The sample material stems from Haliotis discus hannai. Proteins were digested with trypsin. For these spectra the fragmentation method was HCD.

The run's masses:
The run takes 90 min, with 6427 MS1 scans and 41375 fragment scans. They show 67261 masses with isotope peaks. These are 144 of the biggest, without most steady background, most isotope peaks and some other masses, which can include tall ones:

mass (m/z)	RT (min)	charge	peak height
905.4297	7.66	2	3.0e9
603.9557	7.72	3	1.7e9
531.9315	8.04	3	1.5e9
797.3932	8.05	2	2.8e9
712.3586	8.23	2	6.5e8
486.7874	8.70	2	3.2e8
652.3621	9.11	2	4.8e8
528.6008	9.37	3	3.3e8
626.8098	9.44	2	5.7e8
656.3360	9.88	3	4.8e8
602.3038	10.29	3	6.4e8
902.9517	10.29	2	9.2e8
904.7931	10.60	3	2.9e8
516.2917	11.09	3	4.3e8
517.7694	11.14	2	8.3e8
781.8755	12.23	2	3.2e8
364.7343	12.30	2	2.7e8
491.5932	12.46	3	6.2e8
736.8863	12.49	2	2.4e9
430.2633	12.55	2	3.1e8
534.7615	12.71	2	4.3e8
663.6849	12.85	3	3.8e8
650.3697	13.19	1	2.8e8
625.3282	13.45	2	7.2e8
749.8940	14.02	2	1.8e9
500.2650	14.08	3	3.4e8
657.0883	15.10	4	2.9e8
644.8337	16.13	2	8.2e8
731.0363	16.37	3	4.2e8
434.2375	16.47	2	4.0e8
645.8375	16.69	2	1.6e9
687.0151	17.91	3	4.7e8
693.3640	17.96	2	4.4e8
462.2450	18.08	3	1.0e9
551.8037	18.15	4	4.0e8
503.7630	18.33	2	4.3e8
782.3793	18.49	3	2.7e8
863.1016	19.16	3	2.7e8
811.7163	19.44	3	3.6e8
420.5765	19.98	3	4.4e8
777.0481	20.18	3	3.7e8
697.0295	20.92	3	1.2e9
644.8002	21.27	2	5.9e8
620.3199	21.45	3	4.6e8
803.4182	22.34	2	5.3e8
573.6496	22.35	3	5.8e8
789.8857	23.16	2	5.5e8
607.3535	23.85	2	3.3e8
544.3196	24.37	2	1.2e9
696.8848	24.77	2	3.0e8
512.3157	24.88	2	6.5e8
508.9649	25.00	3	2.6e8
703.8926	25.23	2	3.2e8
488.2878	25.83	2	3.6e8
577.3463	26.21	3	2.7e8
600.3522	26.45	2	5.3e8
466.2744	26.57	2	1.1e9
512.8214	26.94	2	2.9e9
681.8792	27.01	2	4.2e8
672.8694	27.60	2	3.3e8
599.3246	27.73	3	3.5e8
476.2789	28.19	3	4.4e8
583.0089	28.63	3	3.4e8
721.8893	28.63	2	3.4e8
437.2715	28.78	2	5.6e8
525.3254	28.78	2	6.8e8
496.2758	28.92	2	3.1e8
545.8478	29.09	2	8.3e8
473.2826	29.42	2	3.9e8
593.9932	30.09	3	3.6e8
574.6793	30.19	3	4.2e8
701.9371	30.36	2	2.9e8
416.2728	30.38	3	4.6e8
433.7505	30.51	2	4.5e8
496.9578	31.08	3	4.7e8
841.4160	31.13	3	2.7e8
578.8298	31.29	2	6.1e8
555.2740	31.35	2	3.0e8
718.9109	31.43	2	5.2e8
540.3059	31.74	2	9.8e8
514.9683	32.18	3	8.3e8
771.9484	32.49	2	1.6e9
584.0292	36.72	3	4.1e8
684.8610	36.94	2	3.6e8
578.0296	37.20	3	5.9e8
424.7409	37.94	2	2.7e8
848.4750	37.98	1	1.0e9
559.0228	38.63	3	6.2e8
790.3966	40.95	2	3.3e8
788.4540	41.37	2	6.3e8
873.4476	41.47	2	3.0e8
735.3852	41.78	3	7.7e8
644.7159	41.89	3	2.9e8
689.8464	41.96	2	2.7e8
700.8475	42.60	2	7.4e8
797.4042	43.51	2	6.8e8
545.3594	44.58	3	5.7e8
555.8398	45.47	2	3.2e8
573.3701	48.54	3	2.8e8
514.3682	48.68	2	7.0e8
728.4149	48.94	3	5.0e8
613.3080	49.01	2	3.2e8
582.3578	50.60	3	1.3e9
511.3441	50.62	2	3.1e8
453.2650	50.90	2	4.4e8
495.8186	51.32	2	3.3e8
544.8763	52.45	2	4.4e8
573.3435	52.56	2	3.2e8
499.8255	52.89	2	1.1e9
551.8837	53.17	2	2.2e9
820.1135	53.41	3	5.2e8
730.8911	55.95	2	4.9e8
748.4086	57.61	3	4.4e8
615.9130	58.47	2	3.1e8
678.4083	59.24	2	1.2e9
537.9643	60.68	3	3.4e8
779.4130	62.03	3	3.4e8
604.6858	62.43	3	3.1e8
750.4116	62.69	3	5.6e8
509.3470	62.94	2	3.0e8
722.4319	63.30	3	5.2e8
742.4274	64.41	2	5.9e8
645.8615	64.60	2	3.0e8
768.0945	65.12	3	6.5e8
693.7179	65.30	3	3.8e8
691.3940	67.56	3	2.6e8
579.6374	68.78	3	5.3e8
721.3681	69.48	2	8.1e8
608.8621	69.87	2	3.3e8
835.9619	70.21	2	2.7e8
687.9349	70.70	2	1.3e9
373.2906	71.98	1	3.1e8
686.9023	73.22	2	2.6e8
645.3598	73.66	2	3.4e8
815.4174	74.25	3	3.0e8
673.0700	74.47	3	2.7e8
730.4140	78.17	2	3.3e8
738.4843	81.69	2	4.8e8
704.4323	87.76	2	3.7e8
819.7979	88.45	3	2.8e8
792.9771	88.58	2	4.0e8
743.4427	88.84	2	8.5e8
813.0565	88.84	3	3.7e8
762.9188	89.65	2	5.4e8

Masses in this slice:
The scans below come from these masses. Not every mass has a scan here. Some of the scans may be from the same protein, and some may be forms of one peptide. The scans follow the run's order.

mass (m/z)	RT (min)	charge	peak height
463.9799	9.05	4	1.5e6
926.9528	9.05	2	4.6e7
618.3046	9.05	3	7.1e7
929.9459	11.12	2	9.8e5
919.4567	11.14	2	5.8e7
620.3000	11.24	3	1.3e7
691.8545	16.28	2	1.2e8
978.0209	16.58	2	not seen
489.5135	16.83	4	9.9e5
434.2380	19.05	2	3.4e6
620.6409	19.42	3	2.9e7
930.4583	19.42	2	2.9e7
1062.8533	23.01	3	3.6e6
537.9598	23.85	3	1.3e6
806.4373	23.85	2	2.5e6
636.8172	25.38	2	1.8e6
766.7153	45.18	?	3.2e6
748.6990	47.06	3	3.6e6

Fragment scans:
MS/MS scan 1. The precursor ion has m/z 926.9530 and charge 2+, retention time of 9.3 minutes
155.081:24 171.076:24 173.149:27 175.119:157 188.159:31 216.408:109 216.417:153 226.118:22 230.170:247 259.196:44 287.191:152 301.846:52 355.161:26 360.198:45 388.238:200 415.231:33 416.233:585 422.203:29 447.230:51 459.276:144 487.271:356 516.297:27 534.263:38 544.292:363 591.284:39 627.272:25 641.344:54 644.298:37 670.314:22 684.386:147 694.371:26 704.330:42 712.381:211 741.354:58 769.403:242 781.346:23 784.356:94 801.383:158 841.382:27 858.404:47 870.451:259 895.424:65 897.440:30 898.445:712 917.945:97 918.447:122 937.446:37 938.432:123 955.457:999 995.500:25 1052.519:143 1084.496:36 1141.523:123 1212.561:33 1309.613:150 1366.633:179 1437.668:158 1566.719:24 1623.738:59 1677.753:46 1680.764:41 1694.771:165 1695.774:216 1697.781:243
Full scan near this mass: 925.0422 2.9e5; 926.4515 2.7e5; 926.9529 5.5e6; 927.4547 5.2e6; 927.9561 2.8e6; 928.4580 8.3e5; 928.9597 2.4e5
Ions assigned:
155.081,int. GP
171.076,int. P[Oxidation]G
175.119,y1
226.118,int. AGP
230.170,cleaved tag
259.196,a1
287.191,b1
355.161,int. EAGP
360.198,y3
388.238,a2
416.233,b2
422.203,int. PGPP[Oxidation]G
447.230,y4
459.276,a3
487.271,b3
516.297,a4
534.263,y5
544.292,b4
591.284,y6
641.344,b5
684.386,a6
694.371,b6-H2O
704.330,y7
712.381,b6
769.403,b7
784.356,y8-NH3
801.383,y8
841.382,y9-NH3
858.404,y9
870.451,a8
898.445,b8
917.945,prec-H2O++
918.447,prec-H2O++ M+1
937.446,y10-H2O
938.432,y10-NH3
955.457,y10
995.500,b9
1052.519,b10
1084.496,y11
1141.523,y12
1212.561,y13
1309.613,y14
1366.633,y15
1437.668,y16
1566.719,y17
Candidate: [TMT6plex]-GEAGPAGEPGPP[Oxidation]GSSGQR, probability 90%

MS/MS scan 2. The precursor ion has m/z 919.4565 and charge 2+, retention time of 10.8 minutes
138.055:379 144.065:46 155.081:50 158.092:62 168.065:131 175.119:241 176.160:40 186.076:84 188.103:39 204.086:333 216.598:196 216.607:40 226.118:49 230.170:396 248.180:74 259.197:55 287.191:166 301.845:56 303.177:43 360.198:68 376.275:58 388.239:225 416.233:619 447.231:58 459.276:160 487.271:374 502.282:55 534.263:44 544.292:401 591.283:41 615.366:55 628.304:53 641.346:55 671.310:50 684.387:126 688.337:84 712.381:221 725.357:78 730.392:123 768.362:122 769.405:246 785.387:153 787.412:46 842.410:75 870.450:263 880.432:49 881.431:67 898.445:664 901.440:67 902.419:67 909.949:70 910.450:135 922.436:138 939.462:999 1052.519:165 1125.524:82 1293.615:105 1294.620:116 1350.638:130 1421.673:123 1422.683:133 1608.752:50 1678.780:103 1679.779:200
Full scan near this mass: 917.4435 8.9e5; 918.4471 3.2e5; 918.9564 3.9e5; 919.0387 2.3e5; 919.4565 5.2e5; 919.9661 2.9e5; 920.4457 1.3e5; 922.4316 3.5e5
Ions assigned:
155.081,int. GP
158.092,y1-NH3
175.119,y1
226.118,int. AGP
230.170,cleaved tag
259.197,a1
287.191,b1
303.177,y2
360.198,y3
388.239,a2
416.233,b2
447.231,y4
459.276,a3
487.271,b3
534.263,y5
544.292,b4
591.283,y6
641.346,b5
671.310,y7-NH3
684.387,a6
688.337,y7
712.381,b6
768.362,y8-NH3
769.405,b7
785.387,y8
842.410,y9
870.450,a8
880.432,b8-H2O
881.431,b8-H2O M+1
898.445,b8
909.949,prec-H2O++
910.450,prec-H2O++ M+1
922.436,y10-NH3
939.462,y10
1052.519,b10
1125.524,y12
1293.615,y14
1294.620,y14 M+1
1350.638,y15
1421.673,y16
1422.683,y16 M+1
Candidate: [TMT6plex]-GEAGPAGEPGPPGSSGQR selected as M+1, probability 99%

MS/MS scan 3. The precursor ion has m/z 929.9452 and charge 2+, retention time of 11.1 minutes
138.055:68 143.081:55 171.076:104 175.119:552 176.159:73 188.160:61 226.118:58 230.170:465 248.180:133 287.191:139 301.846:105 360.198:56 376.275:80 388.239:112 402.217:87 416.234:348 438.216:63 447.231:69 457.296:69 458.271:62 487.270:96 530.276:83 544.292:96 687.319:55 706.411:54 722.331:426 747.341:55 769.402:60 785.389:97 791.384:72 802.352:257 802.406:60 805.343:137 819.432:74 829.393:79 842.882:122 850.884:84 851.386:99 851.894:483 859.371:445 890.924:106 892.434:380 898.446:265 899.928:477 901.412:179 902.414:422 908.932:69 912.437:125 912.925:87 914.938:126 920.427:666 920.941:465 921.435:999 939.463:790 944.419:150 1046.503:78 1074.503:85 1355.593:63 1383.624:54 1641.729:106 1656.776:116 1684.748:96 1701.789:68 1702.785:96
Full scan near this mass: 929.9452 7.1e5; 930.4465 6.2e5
Compared with scan 1, the neutral mass is about 5.98 Da heavier. Shared peaks include that scan's b1, b2, b3, b4, b7, y1, y3 and y4.
Ions assigned:
175.119,y1
226.118,int. AGP
230.170,cleaved tag
287.191,b1
360.198,y3
388.239,a2
416.234,b2
447.231,y4
487.270,b3
544.292,b4
722.331,y16++
769.402,b7
785.389,y8
892.434,a8
902.414,b8-H2O
920.427,b8
920.941,prec-H2O++
921.435,prec-NH3++
939.463,y10
1046.503,a10
1074.503,b10
1355.593,y15-NH3
Candidate: [TMT6plex]-GEAGPAGEPGPPGSSGQR plus a sodium ion in place of a proton (+21.982 Da), site not determined, probability 90%

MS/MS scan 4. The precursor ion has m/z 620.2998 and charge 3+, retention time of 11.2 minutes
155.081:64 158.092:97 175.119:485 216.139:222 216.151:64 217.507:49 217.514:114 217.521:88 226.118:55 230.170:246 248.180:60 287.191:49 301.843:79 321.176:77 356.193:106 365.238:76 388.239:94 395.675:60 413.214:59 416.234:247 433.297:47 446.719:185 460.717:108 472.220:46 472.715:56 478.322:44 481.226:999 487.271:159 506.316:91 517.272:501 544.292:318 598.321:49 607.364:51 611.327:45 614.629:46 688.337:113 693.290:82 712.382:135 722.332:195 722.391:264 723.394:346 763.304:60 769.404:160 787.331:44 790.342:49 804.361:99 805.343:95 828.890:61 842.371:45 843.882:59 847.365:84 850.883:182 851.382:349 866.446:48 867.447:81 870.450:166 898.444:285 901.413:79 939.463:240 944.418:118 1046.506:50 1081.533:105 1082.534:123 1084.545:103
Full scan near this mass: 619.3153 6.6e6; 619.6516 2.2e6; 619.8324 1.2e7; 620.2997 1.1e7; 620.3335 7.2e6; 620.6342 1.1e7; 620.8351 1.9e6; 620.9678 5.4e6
Same neutral mass as scan 3, at another charge and at about the same time. Shared peaks include scan 3's b1, b2, b3, b4, b7, y1, y10 and y16++.
Ions assigned:
158.092,y1-NH3
175.119,y1
226.118,int. AGP
230.170,cleaved tag
287.191,b1
388.239,a2
416.234,b2
487.271,b3
544.292,b4
614.629,prec-NH3+++
688.337,y7
712.382,b6
722.332,y16++
769.404,b7
939.463,y10
Candidate: [TMT6plex]-GEAGPAGEPGPPGSSGQR + a sodium ion in place of a proton (+21.982 Da) (site open), probability 90%

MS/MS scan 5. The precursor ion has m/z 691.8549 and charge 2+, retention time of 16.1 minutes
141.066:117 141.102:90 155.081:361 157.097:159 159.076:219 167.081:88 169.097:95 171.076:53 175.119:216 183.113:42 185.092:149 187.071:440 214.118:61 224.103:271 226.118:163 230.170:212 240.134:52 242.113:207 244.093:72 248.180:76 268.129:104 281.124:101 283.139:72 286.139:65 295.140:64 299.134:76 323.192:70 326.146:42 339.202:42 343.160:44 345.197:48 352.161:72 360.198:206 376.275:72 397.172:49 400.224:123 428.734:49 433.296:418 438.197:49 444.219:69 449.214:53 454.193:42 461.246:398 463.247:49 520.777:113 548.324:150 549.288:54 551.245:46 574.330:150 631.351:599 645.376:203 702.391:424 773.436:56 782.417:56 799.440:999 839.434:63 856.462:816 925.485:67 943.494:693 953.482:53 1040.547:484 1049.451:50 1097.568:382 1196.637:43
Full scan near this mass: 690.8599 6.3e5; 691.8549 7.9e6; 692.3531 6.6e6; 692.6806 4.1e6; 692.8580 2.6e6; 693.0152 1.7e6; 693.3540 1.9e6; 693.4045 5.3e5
Ions assigned:
141.102,int. PA-CO
155.081,int. GP
157.097,int. VG
159.076,a2
167.081,int. PS-H2O
169.097,int. PA
175.119,y1
185.092,int. PS
187.071,b2
224.103,int. GPS-H2O
226.118,int. GPA
242.113,int. GPS
268.129,b3-H2O
283.139,int. GPAG
286.139,b3
299.134,int. GPSG
339.202,int. PAGL
343.160,b4
360.198,y3
400.224,y8++
428.734,y9++
444.219,y4-NH3
461.246,y4
463.247,y10-H2O++
520.777,y11++
549.288,y12++
574.330,y5
631.351,y6
702.391,y7
782.417,y8-NH3
799.440,y8
839.434,y9-NH3
856.462,y9
925.485,y10-H2O
943.494,y10
1040.547,y11
1097.568,y12
1196.637,y13
Candidate: GEVGPSGPAGLTGQR, probability 99%

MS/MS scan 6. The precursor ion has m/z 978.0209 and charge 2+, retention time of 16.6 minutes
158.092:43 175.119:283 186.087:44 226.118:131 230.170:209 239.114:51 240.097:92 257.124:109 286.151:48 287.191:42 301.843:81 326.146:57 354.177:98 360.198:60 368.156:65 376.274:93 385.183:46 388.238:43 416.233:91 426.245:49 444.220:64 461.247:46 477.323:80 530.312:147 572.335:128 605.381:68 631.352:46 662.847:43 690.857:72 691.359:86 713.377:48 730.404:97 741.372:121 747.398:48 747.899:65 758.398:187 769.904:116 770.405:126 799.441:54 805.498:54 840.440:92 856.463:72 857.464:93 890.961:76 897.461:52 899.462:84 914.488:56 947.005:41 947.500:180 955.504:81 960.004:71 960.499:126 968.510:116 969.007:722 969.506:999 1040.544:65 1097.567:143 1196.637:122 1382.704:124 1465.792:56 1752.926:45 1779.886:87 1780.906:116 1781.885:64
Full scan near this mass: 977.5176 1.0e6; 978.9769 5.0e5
Ions assigned:
158.092,y1-NH3
175.119,y1
186.087,int. GQ
226.118,int. GPA
230.170,cleaved tag
286.151,y2-NH3
287.191,b1
360.198,y3
388.238,a2
416.233,b2
444.220,y4-NH3
461.247,y4
572.335,b3
631.352,y6
690.857,b13++
691.359,b13++ M+1
730.404,a5
741.372,b5-NH3
747.398,b14++
747.899,b14++ M+1
758.398,b5
769.904,y16++
770.405,y16++ M+1
799.441,y8
840.440,b6-NH3
856.463,y9
857.464,b6
897.461,b7-NH3
914.488,b7
968.510,prec-H2O++
969.007,prec-NH3++
969.506,prec-NH3++ M+1
1040.544,y11
1097.567,y12
1196.637,y13
1382.704,y15
Candidate: [TMT6plex]-GERGEVGPSGPAGLTGQR selected as M+1, probability 99%

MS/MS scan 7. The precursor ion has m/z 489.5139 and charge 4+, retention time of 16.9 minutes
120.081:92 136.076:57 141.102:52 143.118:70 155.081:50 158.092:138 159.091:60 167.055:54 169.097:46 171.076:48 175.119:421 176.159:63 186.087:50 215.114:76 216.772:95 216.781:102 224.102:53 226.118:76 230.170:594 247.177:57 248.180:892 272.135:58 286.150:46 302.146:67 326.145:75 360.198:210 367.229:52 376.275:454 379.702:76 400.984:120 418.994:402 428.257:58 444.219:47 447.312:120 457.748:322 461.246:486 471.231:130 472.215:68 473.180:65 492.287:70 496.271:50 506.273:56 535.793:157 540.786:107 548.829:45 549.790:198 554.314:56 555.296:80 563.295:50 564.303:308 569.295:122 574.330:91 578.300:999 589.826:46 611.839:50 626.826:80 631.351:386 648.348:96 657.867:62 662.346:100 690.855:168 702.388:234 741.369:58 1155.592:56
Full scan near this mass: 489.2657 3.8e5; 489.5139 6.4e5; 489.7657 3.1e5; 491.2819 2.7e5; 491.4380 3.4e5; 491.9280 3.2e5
Ions assigned:
141.102,int. PA-CO
155.081,int. GP
158.092,y1-NH3
169.097,int. PA
175.119,y1
186.087,int. GQ
226.118,int. GPA
230.170,cleaved tag
286.150,y2-NH3
360.198,y3
379.702,b5++
444.219,y4-NH3
457.748,b7++
461.246,y4
472.215,int. ERGE
506.273,b8++
540.786,b9-H2O++
549.790,b9++
569.295,b10-H2O++
574.330,y5
578.300,b10++
626.826,b11++
631.351,y6
662.346,b12++
690.855,b13++
702.388,y7
741.369,b5-NH3
1155.592,b10
Candidate: [TMT6plex]-GERGEVGPSGPAGLTGQR selected as M+1, probability 99%

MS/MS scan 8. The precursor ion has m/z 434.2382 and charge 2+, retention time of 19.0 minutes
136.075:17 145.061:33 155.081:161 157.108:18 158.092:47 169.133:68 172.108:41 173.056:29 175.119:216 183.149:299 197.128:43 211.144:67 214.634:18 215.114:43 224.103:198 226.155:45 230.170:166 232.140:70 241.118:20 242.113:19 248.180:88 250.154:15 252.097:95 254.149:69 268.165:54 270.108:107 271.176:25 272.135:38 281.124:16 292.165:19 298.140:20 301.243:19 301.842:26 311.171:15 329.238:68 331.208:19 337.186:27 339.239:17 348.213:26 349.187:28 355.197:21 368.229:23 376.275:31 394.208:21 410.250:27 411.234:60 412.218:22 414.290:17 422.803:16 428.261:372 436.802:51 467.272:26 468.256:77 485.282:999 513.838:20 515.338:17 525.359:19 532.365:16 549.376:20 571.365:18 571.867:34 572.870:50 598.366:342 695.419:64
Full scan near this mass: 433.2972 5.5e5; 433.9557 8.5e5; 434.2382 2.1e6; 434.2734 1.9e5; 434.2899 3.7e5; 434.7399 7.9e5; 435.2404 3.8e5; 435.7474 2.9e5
Ions assigned:
145.061,a2
155.081,int. GP
157.108,y1-H2O
158.092,y1-NH3
169.133,int. PV-CO
173.056,b2
175.119,y1
183.149,int. PL-CO
197.128,int. PV
211.144,int. PL
214.634,y4++
215.114,y2-NH3
232.140,y2
242.113,a3
252.097,b3-H2O
254.149,int. GPV
268.165,int. GPL
270.108,b3
311.171,int. GPVG
331.208,y3
348.213,y7++
410.250,y4-H2O
411.234,y4-NH3
428.261,y4
468.256,y5-NH3
485.282,y5
598.366,y6
695.419,y7
Candidate: DGPLGPVGR, probability 99%

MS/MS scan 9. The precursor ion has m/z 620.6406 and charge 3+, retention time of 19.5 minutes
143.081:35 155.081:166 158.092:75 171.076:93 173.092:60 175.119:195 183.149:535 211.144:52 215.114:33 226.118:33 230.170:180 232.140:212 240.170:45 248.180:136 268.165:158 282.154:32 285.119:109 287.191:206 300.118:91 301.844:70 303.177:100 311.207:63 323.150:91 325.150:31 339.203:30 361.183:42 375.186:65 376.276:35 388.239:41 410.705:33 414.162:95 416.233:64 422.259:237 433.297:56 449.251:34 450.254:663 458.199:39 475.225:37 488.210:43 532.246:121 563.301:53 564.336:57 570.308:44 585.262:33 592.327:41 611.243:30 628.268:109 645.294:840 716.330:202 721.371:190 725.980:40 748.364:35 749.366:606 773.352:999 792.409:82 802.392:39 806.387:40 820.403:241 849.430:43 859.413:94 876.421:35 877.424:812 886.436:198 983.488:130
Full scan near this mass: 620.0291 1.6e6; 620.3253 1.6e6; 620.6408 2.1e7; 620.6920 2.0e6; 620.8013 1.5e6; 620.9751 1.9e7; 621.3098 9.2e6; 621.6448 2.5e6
Ions assigned:
143.081,int. P[Oxidation]G-CO
155.081,int. GP
158.092,y1-NH3
171.076,int. P[Oxidation]G
175.119,y1
183.149,int. PI-CO
211.144,int. PI
215.114,y2-NH3
226.118,int. AGP
230.170,cleaved tag
232.140,y2
268.165,int. GPI
285.119,int. P[Oxidation]GN
287.191,b1
300.118,int. P[Oxidation]GE
323.150,y6++
339.203,int. AGPI
361.183,y3
414.162,int. P[Oxidation]GNE
422.259,a2
450.254,b2
458.199,y4-NH3
475.225,y4
532.246,y5
563.301,b3
628.268,y6-NH3
645.294,y6
716.330,y7
721.371,a5
749.366,b5
773.352,y8
792.409,a6
802.392,b6-H2O
820.403,b6
849.430,a7
859.413,b7-H2O
877.424,b7
886.436,y9
983.488,y10
Candidate: [TMT6plex]-GYP[Oxidation]GEAGPIGAP[Oxidation]GNEGR, probability 90%

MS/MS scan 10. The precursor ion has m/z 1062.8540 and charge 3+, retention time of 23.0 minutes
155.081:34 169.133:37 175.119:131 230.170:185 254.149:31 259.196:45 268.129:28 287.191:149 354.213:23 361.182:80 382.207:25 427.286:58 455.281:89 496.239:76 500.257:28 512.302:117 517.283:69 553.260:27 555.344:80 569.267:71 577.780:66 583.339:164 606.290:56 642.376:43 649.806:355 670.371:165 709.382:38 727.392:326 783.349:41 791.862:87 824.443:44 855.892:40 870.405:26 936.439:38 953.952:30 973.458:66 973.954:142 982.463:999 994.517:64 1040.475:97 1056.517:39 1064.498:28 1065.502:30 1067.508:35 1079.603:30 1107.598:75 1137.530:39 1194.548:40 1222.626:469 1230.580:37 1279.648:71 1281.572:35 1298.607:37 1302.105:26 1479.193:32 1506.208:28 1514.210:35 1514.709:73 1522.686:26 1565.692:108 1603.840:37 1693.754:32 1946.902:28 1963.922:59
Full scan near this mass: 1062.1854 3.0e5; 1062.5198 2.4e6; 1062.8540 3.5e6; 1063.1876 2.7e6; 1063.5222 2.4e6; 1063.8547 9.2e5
Ions assigned:
230.170,cleaved tag
259.196,a1
287.191,b1
427.286,a3
455.281,b3
512.302,b4
555.344,a5
583.339,b5
Candidate: [TMT6plex]-GPAGAQGPQGPTGLSGPTGEM[Oxidation]GQTGSDGK[TMT6plex]D, probability 25%

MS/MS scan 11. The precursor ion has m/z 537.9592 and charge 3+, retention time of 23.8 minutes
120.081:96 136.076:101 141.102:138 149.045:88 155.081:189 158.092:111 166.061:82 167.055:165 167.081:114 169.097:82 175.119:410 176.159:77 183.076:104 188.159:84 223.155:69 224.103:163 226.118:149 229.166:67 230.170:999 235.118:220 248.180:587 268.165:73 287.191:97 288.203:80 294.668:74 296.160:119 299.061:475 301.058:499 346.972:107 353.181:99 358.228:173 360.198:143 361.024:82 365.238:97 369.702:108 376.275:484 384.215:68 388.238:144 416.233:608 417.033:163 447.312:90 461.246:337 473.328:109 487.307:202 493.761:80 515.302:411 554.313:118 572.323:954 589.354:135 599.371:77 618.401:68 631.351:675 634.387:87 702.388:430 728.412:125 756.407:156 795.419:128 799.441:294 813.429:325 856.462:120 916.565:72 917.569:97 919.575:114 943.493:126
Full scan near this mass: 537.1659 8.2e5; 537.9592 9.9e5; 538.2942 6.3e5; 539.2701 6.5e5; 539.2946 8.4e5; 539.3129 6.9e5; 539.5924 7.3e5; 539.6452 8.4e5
Relative to scan 5, this peptide measures about 229.16 Da heavier. Shared peaks include scan 5's y1, y3, y4, y6, y7, y8, y9 and y10. Moved by the same mass: scan 5's b2 to 416.233, b3 to 515.302, b4 to 572.323.
Ions assigned:
141.102,int. PA-CO
155.081,int. GP
158.092,y1-NH3
169.097,int. PA
175.119,y1
226.118,int. GPA
230.170,cleaved tag
287.191,b1
360.198,y3
388.238,a2
416.233,b2
461.246,y4
487.307,a3
515.302,b3
554.313,b4-H2O
572.323,b4
631.351,y6
702.388,y7
728.412,a6
756.407,b6
795.419,b7-H2O
799.441,y8
813.429,b7
856.462,y9
943.493,y10
Candidate: [TMT6plex]-GEVGPSGPAGLTGQR, probability 99%

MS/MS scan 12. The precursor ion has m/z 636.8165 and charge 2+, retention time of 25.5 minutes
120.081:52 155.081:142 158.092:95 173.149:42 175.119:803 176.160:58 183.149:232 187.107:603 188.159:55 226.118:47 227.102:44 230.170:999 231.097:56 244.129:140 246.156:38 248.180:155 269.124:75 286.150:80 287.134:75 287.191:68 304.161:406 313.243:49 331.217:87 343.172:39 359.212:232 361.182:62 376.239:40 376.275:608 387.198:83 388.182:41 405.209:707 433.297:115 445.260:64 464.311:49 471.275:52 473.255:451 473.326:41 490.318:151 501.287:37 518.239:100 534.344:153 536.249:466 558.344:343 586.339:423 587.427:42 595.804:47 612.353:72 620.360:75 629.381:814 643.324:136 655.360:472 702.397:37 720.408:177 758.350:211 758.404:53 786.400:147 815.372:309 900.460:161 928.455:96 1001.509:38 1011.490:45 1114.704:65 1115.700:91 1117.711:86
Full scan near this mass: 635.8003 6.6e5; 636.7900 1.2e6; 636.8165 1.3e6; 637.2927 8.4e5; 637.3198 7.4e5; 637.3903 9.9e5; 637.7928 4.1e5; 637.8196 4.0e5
Ions assigned:
187.107,y2
226.118,y3-H2O
230.170,cleaved tag
244.129,y3
287.191,b1
471.275,b3
643.324,b5
758.350,b6
815.372,b7
900.460,a8
928.455,b8
1011.490,b9-H2O
Candidate: [TMT6plex]-GPSGDDGLTGPA, probability 90%

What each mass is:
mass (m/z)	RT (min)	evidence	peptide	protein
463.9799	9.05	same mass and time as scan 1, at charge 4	[TMT6plex]-GEAGPAGEPGPP[Oxidation]GSSGQR	Type I collagen (A0A3G1ZIU1)
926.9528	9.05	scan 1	[TMT6plex]-GEAGPAGEPGPP[Oxidation]GSSGQR	Type I collagen (A0A3G1ZIU1)
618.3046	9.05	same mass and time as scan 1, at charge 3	[TMT6plex]-GEAGPAGEPGPP[Oxidation]GSSGQR	Type I collagen (A0A3G1ZIU1)
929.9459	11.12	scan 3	[TMT6plex]-GEAGPAGEPGPPGSSGQR with a sodium ion in place of a proton (+21.982 Da) (unlocalised)	Type I collagen (A0A3G1ZIU1)
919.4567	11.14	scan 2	[TMT6plex]-GEAGPAGEPGPPGSSGQR selected as M+1	Type I collagen (A0A3G1ZIU1)
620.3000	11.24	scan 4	[TMT6plex]-GEAGPAGEPGPPGSSGQR + a sodium ion in place of a proton (+21.982 Da) (site open)	Type I collagen (A0A3G1ZIU1)
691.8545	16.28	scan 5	GEVGPSGPAGLTGQR	Type I collagen (A0A3G1ZIU1)
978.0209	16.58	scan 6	[TMT6plex]-GERGEVGPSGPAGLTGQR selected as M+1	Type I collagen (A0A3G1ZIU1)
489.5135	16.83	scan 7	[TMT6plex]-GERGEVGPSGPAGLTGQR selected as M+1	Type I collagen (A0A3G1ZIU1)
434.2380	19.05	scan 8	DGPLGPVGR	Type I collagen (A0A3G1ZIU1)
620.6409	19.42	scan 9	[TMT6plex]-GYP[Oxidation]GEAGPIGAP[Oxidation]GNEGR	Type I collagen (A0A3G1ZIU1)
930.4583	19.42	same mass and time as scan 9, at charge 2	[TMT6plex]-GYP[Oxidation]GEAGPIGAP[Oxidation]GNEGR	Type I collagen (A0A3G1ZIU1)
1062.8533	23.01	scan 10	[TMT6plex]-GPAGAQGPQGPTGLSGPTGEM[Oxidation]GQTGSDGK[TMT6plex]D (only a guess)	Type I collagen (A0A3G1ZIU1), if the peptide is right
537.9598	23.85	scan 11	[TMT6plex]-GEVGPSGPAGLTGQR	Type I collagen (A0A3G1ZIU1)
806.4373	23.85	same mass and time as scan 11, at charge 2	[TMT6plex]-GEVGPSGPAGLTGQR	Type I collagen (A0A3G1ZIU1)
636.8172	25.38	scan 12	[TMT6plex]-GPSGDDGLTGPA	Type I collagen (A0A3G1ZIU1)
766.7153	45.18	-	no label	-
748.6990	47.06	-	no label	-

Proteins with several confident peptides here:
- Scans 1, 2, 3, 4, 5, 6, 7, 8, 9, 11 and 12: 6 peptides of Type I collagen (A0A3G1ZIU1, Haliotis discus). These scans cover residues 721-738, 778-794, 957-965, 1003-1020 and 1105-1116 of its 1378 residues. Scan 10 may belong here too.